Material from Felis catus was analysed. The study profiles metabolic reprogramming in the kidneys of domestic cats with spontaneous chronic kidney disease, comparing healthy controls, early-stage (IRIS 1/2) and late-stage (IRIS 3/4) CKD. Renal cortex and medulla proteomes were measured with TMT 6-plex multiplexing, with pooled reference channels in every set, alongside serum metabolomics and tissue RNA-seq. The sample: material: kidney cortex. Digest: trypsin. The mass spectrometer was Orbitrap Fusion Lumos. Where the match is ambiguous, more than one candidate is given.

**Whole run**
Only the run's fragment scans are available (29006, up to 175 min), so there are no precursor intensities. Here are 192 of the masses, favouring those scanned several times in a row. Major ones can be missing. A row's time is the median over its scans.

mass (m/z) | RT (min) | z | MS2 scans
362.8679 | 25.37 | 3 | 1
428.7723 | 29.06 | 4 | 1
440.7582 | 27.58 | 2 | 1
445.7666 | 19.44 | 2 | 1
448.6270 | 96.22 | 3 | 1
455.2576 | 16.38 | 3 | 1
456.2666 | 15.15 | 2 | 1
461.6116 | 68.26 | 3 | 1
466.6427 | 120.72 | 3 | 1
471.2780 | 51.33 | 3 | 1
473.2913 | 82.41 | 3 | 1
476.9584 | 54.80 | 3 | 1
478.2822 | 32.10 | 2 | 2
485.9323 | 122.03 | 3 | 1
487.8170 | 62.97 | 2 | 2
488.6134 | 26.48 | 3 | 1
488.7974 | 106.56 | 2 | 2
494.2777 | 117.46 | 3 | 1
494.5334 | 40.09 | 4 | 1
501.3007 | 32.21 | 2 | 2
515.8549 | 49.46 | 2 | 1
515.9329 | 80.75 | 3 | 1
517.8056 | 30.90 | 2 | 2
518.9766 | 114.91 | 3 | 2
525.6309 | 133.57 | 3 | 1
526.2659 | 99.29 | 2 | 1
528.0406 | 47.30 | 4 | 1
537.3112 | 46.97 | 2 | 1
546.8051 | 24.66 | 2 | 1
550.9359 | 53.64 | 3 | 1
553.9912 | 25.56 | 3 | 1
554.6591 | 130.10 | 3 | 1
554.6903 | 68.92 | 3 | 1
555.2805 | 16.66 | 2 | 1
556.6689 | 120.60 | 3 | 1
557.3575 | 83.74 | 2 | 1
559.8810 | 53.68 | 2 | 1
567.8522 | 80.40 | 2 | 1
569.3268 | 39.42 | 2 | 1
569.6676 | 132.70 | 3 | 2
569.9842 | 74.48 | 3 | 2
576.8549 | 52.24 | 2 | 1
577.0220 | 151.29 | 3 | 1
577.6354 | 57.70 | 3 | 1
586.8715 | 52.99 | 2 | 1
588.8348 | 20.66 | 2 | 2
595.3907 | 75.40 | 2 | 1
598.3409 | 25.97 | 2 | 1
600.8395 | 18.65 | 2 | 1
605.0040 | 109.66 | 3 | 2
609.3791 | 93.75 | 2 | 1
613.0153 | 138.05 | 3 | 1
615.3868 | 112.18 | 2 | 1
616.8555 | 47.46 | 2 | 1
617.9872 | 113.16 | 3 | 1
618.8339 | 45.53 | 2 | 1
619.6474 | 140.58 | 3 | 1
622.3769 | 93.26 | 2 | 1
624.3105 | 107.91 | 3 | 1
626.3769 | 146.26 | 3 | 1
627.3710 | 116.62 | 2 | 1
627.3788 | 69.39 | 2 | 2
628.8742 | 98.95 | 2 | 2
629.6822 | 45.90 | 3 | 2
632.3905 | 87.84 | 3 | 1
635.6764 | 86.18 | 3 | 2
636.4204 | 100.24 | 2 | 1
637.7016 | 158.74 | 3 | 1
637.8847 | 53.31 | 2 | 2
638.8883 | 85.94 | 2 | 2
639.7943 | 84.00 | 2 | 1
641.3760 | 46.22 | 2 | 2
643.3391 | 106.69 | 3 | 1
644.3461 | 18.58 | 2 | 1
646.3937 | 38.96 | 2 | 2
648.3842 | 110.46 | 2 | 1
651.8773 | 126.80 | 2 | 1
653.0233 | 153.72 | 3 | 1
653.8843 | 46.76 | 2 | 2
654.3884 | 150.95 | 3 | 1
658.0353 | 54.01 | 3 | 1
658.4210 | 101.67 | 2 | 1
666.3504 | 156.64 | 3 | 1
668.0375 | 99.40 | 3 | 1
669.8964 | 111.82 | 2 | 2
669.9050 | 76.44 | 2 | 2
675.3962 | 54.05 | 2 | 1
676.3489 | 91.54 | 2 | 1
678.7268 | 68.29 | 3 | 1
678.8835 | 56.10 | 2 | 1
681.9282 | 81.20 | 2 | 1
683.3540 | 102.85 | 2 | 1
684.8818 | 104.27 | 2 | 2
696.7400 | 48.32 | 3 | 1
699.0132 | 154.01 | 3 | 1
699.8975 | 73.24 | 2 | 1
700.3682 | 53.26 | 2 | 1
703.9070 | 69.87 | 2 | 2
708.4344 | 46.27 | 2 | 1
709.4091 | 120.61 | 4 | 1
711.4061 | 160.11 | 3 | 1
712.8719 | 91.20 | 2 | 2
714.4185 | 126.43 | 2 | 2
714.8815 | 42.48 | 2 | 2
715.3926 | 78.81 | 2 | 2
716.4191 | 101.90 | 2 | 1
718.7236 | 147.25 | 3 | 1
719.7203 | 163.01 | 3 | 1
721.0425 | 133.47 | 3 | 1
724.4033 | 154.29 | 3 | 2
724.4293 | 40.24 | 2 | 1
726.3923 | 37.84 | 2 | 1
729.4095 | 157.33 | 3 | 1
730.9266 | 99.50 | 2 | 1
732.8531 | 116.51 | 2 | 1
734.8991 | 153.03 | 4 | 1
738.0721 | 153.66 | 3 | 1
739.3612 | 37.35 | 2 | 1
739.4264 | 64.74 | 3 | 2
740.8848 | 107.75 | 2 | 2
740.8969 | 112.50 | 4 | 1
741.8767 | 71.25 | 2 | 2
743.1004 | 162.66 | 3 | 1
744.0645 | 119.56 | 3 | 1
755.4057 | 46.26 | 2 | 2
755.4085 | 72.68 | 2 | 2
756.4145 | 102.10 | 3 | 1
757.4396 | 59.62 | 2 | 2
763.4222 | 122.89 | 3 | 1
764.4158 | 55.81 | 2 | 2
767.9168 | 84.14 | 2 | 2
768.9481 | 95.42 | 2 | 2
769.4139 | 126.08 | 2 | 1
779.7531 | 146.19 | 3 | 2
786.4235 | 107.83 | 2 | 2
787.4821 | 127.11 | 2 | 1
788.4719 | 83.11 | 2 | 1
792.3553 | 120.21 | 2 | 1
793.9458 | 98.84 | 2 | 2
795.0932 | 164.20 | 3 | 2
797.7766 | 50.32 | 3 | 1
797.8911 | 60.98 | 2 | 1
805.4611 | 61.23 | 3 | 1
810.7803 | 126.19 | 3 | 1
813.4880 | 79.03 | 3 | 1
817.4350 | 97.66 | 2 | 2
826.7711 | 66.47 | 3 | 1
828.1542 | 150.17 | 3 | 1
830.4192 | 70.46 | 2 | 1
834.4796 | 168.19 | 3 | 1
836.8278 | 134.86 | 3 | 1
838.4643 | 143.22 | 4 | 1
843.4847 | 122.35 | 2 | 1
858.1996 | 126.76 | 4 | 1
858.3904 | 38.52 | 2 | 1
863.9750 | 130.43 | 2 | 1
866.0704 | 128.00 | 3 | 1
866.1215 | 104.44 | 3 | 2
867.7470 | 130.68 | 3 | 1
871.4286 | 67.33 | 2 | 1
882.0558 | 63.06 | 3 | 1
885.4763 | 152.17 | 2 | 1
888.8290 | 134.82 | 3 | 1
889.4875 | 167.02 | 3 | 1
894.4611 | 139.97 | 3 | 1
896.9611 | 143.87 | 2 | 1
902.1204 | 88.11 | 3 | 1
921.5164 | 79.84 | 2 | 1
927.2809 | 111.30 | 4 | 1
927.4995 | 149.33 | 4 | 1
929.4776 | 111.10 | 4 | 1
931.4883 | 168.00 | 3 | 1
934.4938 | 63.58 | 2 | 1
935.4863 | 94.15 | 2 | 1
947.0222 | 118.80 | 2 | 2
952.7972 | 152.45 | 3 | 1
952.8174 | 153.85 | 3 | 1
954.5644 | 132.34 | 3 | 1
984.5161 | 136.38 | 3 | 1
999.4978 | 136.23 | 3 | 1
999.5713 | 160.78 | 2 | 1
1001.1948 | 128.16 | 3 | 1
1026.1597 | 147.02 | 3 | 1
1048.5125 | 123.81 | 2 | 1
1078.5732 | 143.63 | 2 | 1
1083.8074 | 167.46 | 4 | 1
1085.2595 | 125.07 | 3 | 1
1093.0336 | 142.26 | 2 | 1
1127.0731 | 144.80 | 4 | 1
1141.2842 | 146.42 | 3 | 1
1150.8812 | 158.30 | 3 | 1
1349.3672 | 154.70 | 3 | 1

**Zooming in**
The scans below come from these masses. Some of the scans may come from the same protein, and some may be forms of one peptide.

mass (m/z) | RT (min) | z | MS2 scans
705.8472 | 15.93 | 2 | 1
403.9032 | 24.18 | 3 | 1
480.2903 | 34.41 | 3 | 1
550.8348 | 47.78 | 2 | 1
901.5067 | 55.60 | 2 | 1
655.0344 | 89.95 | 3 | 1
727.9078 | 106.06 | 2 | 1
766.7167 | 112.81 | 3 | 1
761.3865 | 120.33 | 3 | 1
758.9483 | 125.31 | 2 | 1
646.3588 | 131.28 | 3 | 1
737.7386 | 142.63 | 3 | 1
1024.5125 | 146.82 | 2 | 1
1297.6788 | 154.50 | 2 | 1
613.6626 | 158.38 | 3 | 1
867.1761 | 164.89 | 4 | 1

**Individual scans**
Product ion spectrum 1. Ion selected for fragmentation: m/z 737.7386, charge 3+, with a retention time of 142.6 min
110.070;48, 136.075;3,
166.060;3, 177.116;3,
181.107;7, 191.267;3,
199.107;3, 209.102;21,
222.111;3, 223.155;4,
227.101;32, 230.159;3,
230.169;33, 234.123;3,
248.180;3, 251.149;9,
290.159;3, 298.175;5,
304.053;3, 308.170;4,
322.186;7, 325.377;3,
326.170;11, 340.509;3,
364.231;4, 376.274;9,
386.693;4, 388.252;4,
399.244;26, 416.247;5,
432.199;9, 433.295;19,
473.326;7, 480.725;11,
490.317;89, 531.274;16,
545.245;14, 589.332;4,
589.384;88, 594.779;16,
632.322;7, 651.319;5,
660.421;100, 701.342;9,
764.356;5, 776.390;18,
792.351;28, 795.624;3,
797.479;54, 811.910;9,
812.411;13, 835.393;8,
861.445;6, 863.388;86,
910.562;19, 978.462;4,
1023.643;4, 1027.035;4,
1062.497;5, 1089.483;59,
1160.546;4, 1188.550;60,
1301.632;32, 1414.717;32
Peak identities:
y5+: 660.42
y3+: 490.32
y4+: 589.38
b5+: 863.39
b8+: 1188.55
b7+: 1089.48
y6+: 797.48
imm. H: 110.07
whole tag: 230.17
b9+: 1301.63
b10+: 1414.72
int PE: 227.10
b4+: 792.35
y6++: 399.24
int HA: 209.10
y2+: 433.30
y7+: 910.56
b11++: 776.39
b2+: 531.27
b12++ M+1: 812.41
int PEV: 326.17
int LH: 251.15
y1+: 376.27
b12++: 811.91
a5+: 835.39
b3+: 632.32
int HA-CO: 181.11
int LHA: 322.19
b13++: 861.45
b1+: 416.25
a4+: 764.36
y8+: 1023.64
int ILH: 364.23
int HAV: 308.17
int LH-CO: 223.16
a1+: 388.25
int PE-CO: 199.11
Suggested sequence: [TMT6plex]-WDTC[Carbamidomethyl]APEVILHAVGGK[TMT6plex]
Chance of being right: 0.99
Alternative assignments: -

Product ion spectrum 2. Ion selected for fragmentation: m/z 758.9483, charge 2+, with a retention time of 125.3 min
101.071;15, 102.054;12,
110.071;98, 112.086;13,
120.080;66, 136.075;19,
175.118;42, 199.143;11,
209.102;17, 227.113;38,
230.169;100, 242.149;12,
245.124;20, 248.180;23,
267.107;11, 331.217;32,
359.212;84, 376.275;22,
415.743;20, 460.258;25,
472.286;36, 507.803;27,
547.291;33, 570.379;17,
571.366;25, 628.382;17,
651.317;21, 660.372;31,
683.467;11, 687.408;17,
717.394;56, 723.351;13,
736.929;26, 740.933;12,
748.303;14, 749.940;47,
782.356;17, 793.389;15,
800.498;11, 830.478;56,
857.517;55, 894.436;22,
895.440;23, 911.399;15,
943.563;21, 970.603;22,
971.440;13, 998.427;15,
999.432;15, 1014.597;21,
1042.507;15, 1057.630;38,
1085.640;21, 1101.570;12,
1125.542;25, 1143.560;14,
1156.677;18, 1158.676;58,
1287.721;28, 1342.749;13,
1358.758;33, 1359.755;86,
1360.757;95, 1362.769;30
Peak identities:
whole tag: 230.17
b1+: 359.21
y12+: 1158.68
b5+: 717.39
b6+: 830.48
y9+: 857.52
p-H2O++: 749.94
y1+: 175.12
y11+: 1057.63
b3+: 547.29
a1+: 331.22
b4+: 660.37
b2+: 460.26
y10+: 970.60
b8+: 1014.60
b9+: 1085.64
b7+: 943.56
y2-NH3+: 245.12
b10+: 1156.68
y7+: 687.41
imm. R-NH3: 112.09
int AAV: 242.15
imm. E: 102.05
y8+: 800.50
Suggested sequence: [TMT6plex]-ETSIGILAAAVSR
Chance of being right: 0.99
Alternative assignments: -
Probable co-eluting peptide: [TMT6plex]-EYEMESLFEHYC[Carbamidomethyl]YSR, 3+, precursor 758.00. Ions: b3+ 651.32, y5+ 748.30, b4+ 782.36, b5+ 911.40, b6+ 998.43

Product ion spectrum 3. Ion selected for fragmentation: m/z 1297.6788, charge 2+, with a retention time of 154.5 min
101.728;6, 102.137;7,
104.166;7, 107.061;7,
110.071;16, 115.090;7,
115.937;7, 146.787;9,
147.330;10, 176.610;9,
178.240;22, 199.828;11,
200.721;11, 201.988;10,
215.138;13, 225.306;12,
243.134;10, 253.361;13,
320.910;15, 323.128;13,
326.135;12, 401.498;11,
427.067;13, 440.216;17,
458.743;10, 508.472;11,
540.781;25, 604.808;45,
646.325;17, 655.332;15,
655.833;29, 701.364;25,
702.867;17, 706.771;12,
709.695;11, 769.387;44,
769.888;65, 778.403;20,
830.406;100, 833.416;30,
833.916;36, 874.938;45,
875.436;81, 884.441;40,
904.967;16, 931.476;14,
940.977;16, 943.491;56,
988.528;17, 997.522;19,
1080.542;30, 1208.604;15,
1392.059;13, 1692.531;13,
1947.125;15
Peak identities:
b5+: 830.41
b13-H2O++ M+1: 875.44
b11++ M+1: 769.89
b6+: 943.49
b13-H2O++: 874.94
b11++: 769.39
b12++ M+1: 833.92
b7+: 1080.54
b12++: 833.42
b4+: 701.36
b10-H2O++: 702.87
imm. H: 110.07
b8+: 1208.60
b14-H2O++: 931.48
int TL: 215.14
int EI: 243.13
Suggested sequence: [TMT6plex]-EENVEIHQTLDQTLLELNNL
Chance of being right: 0.90
Alternative assignments: -

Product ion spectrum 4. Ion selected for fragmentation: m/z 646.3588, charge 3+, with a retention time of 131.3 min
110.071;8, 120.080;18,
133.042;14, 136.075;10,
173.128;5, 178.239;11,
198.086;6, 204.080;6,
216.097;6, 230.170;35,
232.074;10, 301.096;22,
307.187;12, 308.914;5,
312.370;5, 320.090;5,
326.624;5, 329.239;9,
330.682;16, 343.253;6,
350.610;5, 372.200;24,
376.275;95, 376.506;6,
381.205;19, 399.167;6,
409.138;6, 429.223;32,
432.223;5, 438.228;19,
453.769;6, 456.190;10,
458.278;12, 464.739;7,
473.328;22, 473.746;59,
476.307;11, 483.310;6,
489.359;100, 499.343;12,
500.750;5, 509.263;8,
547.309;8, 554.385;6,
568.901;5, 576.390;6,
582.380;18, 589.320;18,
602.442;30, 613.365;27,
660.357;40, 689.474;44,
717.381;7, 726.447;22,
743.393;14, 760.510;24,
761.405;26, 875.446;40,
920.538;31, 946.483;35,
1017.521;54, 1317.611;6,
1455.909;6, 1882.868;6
Peak identities: none made
Suggested sequence: no peptide assigned

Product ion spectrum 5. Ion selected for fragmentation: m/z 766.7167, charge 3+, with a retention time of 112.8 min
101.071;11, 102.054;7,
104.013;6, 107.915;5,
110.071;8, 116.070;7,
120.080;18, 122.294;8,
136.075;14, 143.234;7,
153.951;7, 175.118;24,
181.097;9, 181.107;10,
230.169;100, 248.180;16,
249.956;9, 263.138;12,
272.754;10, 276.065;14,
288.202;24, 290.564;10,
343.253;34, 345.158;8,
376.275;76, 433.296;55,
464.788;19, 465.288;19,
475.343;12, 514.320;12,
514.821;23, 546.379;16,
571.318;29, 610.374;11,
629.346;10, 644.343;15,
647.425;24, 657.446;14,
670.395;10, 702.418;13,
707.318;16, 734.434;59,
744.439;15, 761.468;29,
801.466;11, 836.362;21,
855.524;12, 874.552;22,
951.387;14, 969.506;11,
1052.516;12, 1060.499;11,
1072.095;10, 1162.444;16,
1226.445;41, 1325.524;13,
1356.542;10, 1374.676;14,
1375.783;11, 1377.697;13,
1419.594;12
Peak identities:
whole tag: 230.17
y1+: 376.28
y2+: 433.30
b8+: 1226.45
y5+: 761.47
y4+: 647.43
y6+: 874.55
b5+: 836.36
b4+: 707.32
y3+: 546.38
b8-CH4SO+: 1162.44
y5-NH3+: 744.44
b6+: 951.39
b9+: 1325.52
imm. E: 102.05
Suggested sequence: [TMT6plex]-M[Oxidation]SNEEDC[Carbamidomethyl]DVVINTLGK[TMT6plex]
Chance of being right: 0.99
Alternative assignments: -

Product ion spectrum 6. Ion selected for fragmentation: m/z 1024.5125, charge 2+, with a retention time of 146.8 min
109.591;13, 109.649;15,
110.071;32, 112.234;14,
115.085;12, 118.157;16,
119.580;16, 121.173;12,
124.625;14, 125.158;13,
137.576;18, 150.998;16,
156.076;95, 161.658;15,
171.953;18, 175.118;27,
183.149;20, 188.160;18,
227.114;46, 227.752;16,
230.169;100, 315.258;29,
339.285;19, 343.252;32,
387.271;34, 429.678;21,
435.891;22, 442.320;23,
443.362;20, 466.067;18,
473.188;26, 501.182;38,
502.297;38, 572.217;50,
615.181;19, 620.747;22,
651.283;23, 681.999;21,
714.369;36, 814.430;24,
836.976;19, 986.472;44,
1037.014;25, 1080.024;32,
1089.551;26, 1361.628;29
Peak identities:
whole tag: 230.17
y4+: 502.30
y6+: 714.37
y3+: 387.27
b1+: 343.25
a1+: 315.26
y1+: 175.12
b8+: 1089.55
b2+: 442.32
Suggested sequence: [TMT6plex]-LVMDC[Carbamidomethyl]VAAMNPDDVLR
Chance of being right: 0.90
Alternative assignments: -

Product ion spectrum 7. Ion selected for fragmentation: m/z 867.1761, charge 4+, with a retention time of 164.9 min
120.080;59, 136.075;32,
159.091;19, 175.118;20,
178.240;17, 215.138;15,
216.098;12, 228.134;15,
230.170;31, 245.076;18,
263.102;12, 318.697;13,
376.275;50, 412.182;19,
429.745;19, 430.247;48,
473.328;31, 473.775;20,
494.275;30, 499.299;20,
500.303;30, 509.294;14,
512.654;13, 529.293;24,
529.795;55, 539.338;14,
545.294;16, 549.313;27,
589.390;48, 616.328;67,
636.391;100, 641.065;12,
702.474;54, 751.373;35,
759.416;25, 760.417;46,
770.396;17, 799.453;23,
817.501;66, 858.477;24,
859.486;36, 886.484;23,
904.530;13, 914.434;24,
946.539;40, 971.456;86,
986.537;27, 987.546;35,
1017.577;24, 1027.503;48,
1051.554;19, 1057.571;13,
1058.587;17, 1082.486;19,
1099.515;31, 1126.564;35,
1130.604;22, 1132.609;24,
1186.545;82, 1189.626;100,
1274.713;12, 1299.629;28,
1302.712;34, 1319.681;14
Peak identities:
y3+: 636.39
b3+: 616.33
imm. F: 120.08
y1+: 376.28
b8+: 1027.50
b9+: 1126.56
imm. Y: 136.08
whole tag: 230.17
y5+: 886.48
y4+: 799.45
y7+: 1130.60
int PGAEG: 412.18
imm. W: 159.09
b5+: 770.40
b2+: 545.29
y2+: 539.34
y3++: 318.70
Suggested sequence: [TMT6plex]-EWAPGAEGVFLTGDFNDWNPFSYPYK[TMT6plex]
Chance of being right: 0.90
Alternative assignments: -

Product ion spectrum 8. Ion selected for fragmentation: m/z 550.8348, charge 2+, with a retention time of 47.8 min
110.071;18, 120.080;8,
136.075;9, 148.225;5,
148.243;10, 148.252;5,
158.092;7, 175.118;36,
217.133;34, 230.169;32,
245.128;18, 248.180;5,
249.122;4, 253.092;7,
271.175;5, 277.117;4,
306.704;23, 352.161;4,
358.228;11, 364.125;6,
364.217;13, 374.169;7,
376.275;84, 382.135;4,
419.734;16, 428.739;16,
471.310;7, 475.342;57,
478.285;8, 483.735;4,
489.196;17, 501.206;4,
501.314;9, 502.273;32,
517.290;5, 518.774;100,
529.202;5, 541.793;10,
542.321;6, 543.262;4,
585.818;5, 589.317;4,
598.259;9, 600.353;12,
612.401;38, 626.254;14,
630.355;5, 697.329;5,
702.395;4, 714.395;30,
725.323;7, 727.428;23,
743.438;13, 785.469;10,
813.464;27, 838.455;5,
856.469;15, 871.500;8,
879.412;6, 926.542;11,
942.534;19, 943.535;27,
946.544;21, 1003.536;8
Peak identities:
y1+: 175.12
whole tag: 230.17
b4+: 714.40
b5+: 813.46
y6+: 743.44
b3+: 600.35
b1+: 358.23
b6+: 926.54
a5+: 785.47
y4+: 501.31
y1-NH3+: 158.09
b2+: 471.31
p-NH3++: 542.32
y5+: 630.36
y2-NH3+: 271.18
Suggested sequence: [TMT6plex]-QIENVLR
Chance of being right: 0.98
Alternative assignments: -

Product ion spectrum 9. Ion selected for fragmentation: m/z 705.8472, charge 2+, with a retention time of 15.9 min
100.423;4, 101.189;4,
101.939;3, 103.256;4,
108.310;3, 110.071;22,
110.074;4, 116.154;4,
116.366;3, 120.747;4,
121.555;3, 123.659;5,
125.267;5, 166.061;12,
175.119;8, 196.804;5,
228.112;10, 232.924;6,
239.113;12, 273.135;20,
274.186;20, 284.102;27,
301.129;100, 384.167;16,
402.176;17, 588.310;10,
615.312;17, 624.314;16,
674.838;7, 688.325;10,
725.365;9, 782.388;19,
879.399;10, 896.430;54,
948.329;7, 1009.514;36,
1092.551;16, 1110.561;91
Peak identities: none made
Suggested sequence: unidentified

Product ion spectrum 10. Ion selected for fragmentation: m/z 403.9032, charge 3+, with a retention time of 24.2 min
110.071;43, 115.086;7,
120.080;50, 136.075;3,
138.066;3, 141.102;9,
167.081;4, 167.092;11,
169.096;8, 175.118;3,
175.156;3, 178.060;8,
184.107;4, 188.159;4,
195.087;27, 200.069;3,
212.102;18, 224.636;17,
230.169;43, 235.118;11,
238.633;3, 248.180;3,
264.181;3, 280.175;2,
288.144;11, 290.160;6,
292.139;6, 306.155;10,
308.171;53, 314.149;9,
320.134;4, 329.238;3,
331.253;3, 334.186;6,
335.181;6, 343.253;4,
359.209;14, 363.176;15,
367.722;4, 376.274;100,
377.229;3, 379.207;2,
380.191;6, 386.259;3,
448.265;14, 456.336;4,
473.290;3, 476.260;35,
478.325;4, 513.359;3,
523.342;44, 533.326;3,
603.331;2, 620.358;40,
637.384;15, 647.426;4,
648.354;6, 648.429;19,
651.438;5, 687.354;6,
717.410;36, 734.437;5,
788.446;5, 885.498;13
Peak identities:
y1+: 376.27
b3+: 308.17
imm. F: 120.08
y2+: 523.34
imm. H: 110.07
whole tag: 230.17
y3-NH3+: 620.36
y4-NH3+: 717.41
b5+: 476.26
int GH: 195.09
int PN: 212.10
int GHPA: 363.18
y3+: 637.38
a5+: 448.27
y4-NH3++: 359.21
y6-NH3+: 885.50
int HP: 235.12
int GH-CO: 167.09
int HPA: 306.16
int PA-CO: 141.10
int PA: 169.10
int PAPN: 380.19
b7+: 687.35
b3-H2O+: 290.16
int GHP: 292.14
y5-NH3+: 788.45
y4+: 734.44
y4++: 367.72
int PN-CO: 184.11
b5++: 238.63
a3+: 280.18
Suggested sequence: IGHPAPNFK[TMT6plex]
Chance of being right: 0.98
Alternative assignments: -

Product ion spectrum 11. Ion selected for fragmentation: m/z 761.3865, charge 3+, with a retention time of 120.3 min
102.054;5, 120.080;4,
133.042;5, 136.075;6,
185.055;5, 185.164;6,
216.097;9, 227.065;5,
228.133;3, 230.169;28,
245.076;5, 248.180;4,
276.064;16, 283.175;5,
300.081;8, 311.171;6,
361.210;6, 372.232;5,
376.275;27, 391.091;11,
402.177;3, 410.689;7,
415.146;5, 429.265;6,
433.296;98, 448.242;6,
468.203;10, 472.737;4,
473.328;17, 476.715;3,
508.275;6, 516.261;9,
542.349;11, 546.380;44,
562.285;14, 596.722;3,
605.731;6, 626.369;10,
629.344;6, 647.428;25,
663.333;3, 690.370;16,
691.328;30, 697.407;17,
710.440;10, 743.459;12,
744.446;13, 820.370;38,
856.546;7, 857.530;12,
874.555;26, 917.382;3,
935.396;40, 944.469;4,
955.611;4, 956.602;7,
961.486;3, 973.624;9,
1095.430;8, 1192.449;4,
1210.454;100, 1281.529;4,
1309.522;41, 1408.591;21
Compared with scan 5, this peptide measures about 15.99 Da lighter. The peaks in common include scan 5's y1+, y2+, y3+, y4+ and y6+. Shifted by that mass: scan 5's b4+ to 691.33, b5+ to 820.37, b6+ to 935.40, b8+ to 1210.45, b9+ to 1309.52.
Peak identities:
b8+: 1210.45
y2+: 433.30
y3+: 546.38
b9+: 1309.52
b6+: 935.40
b5+: 820.37
b4+: 691.33
whole tag: 230.17
y1+: 376.28
y6+: 874.56
y4+: 647.43
b10+: 1408.59
int DC[Carbamidomethyl]: 276.06
b3+: 562.29
y5-NH3+: 744.45
y6-NH3+: 857.53
y5-H2O+: 743.46
int DC[Carbamidomethyl]D: 391.09
y7+: 973.62
int NT: 216.10
b7+: 1095.43
y6-H2O+: 856.55
y7-NH3+: 956.60
b1+: 361.21
b2+: 448.24
y6-NH3++: 429.27
imm. C(cam): 133.04
int ED: 245.08
int ED-H2O: 227.07
y5-H2O++: 372.23
imm. E: 102.05
y7-H2O+: 955.61
b8-H2O+: 1192.45
a9+: 1281.53
int IN: 228.13
b6-H2O+: 917.38
a4+: 663.33
Suggested sequence: [TMT6plex]-MSNEEDC[Carbamidomethyl]DVVINTLGK[TMT6plex]
Chance of being right: 0.99
Alternative assignments: -

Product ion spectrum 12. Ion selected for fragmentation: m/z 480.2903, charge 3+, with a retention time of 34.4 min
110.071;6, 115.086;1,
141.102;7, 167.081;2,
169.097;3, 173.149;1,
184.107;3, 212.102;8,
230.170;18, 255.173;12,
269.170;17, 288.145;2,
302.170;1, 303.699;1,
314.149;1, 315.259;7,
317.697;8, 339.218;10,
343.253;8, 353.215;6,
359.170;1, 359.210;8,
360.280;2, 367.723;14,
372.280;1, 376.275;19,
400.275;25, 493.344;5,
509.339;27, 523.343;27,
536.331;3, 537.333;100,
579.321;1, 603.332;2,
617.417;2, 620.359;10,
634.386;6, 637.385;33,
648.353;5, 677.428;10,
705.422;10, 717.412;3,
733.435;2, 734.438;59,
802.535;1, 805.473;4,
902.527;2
Compared with scan 10, this peptide measures about 229.16 Da heavier. Shared peaks include that scan's y1+, y2+, y3+, y4+ and y4++. Moved by the same mass, divided by the ion's charge: scan 10's b3+ to 537.33, b5+ to 705.42, b5++ to 353.22.
Peak identities:
b3+: 537.33
y4+: 734.44
y3+: 637.39
y2+: 523.34
a3+: 509.34
b2+: 400.28
y1+: 376.28
whole tag: 230.17
b3++: 269.17
y4++: 367.72
y3-NH3+: 620.36
a5+: 677.43
b5+: 705.42
b1+: 343.25
int PN: 212.10
b4++: 317.70
y4-NH3++: 359.21
int PA-CO: 141.10
a1+: 315.26
b5++: 353.22
b4+: 634.39
imm. H: 110.07
y5+: 805.47
int PA: 169.10
y4-NH3+: 717.41
int PN-CO: 184.11
y6+: 902.53
int PNF: 359.17
a2+: 372.28
Suggested sequence: [TMT6plex]-IGHPAPNFK[TMT6plex]
Chance of being right: 0.99
Alternative assignments: -

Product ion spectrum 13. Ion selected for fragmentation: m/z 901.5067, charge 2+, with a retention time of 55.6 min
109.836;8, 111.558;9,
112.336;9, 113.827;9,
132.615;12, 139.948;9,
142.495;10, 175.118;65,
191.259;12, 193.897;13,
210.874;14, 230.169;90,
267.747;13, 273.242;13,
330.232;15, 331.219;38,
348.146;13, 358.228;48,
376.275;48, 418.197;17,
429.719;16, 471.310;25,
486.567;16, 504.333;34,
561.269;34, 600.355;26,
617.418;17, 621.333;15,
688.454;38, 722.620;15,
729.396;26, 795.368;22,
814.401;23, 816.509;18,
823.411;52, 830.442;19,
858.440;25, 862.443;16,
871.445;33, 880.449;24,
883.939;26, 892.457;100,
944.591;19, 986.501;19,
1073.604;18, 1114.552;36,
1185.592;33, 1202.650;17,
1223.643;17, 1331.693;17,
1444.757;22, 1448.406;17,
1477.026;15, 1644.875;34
Peak identities:
whole tag: 230.17
y1+: 376.28
b1+: 358.23
y4+: 688.45
b7+: 1114.55
y2+: 504.33
b8+: 1185.59
b3+: 600.36
b4+: 729.40
b2+: 471.31
b5+: 858.44
a5+: 830.44
b6+: 986.50
y5+: 816.51
y7+: 1073.60
y3+: 617.42
y8+: 1202.65
y9+: 1331.69
a1+: 330.23
Suggested sequence: [TMT6plex]-QLEEEQQALQK[TMT6plex]
Chance of being right: 0.99
Alternative assignments: -

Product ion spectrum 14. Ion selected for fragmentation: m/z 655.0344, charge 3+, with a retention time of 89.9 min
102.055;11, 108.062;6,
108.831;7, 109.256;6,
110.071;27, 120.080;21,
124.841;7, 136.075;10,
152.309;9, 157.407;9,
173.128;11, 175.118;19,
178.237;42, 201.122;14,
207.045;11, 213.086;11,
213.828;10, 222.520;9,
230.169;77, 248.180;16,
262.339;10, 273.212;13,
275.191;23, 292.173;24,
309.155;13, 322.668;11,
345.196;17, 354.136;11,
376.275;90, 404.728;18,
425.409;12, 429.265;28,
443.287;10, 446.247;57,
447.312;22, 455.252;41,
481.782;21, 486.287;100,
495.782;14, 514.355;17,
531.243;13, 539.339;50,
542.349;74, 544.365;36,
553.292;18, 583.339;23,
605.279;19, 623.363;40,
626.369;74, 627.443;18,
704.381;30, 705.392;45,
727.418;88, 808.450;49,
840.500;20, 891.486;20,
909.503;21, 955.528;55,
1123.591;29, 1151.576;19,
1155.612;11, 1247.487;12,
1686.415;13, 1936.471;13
Peak identities:
b3+: 486.29
y1+: 376.28
y4+: 727.42
whole tag: 230.17
y3+: 626.37
y6+: 955.53
y2+: 539.34
b6+: 808.45
b9+: 1123.59
b2+: 429.27
b4+: 583.34
b7+: 909.50
y5+: 840.50
b7-H2O+: 891.49
int TV: 201.12
a1+: 273.21
int TV-CO: 173.13
imm. Y: 136.08
Suggested sequence: [TMT6plex]-AQGPPQTVDITSYK[TMT6plex]
Chance of being right: 0.99
Alternative assignments: -

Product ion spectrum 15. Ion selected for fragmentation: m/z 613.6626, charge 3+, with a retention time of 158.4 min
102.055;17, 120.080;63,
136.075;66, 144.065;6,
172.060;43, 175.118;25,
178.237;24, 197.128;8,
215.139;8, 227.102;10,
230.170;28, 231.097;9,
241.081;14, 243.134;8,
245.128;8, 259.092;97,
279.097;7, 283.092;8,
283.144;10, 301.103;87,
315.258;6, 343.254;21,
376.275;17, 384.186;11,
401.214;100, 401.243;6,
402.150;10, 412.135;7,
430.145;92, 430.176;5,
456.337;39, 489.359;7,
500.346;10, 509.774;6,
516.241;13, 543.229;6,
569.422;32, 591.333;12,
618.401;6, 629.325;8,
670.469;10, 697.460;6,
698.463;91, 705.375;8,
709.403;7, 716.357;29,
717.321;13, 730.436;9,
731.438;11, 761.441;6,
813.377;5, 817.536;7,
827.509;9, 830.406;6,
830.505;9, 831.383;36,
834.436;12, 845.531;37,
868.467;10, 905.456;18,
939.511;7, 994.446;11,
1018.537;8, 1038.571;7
Peak identities:
y3+: 401.21
b4+: 698.46
imm. Y: 136.08
imm. F: 120.08
b2+: 456.34
b5+: 845.53
y7+: 831.38
b3+: 569.42
y6+: 716.36
whole tag: 230.17
y1+: 175.12
b1+: 343.25
imm. E: 102.06
y4+: 516.24
y3-NH3+: 384.19
y8+: 994.45
int PE: 227.10
a4+: 670.47
int IE: 243.13
int IE-CO: 215.14
y5+: 629.33
a5+: 817.54
int YD: 279.10
a1+: 315.26
y7-H2O+: 813.38
Suggested sequence: [TMT6plex]-LLIEFYDSLDPER
Chance of being right: 0.99
Alternative assignments: -

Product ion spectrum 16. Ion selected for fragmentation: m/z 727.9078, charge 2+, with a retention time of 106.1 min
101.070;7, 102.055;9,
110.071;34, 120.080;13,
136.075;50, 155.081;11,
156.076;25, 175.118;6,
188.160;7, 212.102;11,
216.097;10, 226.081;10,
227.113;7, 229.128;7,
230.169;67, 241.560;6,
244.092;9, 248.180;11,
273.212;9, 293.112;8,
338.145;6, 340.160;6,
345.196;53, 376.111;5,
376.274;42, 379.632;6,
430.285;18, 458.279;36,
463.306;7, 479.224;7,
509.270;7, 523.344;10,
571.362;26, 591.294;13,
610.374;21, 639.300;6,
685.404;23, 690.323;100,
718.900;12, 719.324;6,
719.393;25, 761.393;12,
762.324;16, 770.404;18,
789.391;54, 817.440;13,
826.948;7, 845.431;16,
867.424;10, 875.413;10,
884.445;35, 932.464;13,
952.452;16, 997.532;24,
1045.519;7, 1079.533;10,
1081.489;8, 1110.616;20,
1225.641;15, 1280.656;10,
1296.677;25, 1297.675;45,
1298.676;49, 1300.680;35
Peak identities:
whole tag: 230.17
b1+: 345.20
y1+: 376.27
b2+: 458.28
y5+: 884.45
b3+: 571.36
p-NH3++: 719.39
y6+: 997.53
b4+: 685.40
y3+: 610.37
y7+: 1110.62
a2+: 430.29
y4+: 770.40
b5+: 845.43
b6+: 932.46
a5+: 817.44
imm. F: 120.08
p-H2O++: 718.90
y2+: 523.34
y5-NH3+: 867.42
b7+: 1079.53
Suggested sequence: [TMT6plex]-DLLNC[Carbamidomethyl]SFK[TMT6plex]
Chance of being right: 0.99
Alternative assignments: -

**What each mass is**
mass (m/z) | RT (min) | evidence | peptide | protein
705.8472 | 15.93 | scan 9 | unknown | -
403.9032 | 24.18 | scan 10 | IGHPAPNFK[TMT6plex] | PRDX1
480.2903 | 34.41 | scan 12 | [TMT6plex]-IGHPAPNFK[TMT6plex] | PRDX1
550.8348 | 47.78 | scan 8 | [TMT6plex]-QIENVLR | EIF2S2
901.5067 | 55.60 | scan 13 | [TMT6plex]-QLEEEQQALQK[TMT6plex] | TPM2
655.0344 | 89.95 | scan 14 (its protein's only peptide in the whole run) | [TMT6plex]-AQGPPQTVDITSYK[TMT6plex] | RAB20 (rests on one peptide)
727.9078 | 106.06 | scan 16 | [TMT6plex]-DLLNC[Carbamidomethyl]SFK[TMT6plex] | NAMPT
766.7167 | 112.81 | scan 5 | [TMT6plex]-M[Oxidation]SNEEDC[Carbamidomethyl]DVVINTLGK[TMT6plex] | PIGR
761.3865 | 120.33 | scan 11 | [TMT6plex]-MSNEEDC[Carbamidomethyl]DVVINTLGK[TMT6plex] | PIGR
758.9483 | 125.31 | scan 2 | [TMT6plex]-ETSIGILAAAVSR | PM20D1
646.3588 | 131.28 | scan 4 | unknown | -
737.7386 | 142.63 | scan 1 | [TMT6plex]-WDTC[Carbamidomethyl]APEVILHAVGGK[TMT6plex] | BPNT1
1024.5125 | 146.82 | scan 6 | [TMT6plex]-LVMDC[Carbamidomethyl]VAAMNPDDVLR | BPNT1
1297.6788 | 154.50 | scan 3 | [TMT6plex]-EENVEIHQTLDQTLLELNNL | TPM2
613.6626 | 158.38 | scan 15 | [TMT6plex]-LLIEFYDSLDPER | AGPAT5
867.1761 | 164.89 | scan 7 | [TMT6plex]-EWAPGAEGVFLTGDFNDWNPFSYPYK[TMT6plex] | GBE1

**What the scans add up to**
- Scans 1 and 6: 2 peptides of 3'(2'),5'-bisphosphate nucleotidase 1 (BPNT1, A0ABI7W311). These scans cover residues 202-217 and 246-261 of its 308 residues.
- Scans 3 and 13: 2 peptides of Tropomyosin 2 (TPM2, A0ABI7X2V9). These scans cover residues 38-48 and 265-284 of its 284 residues.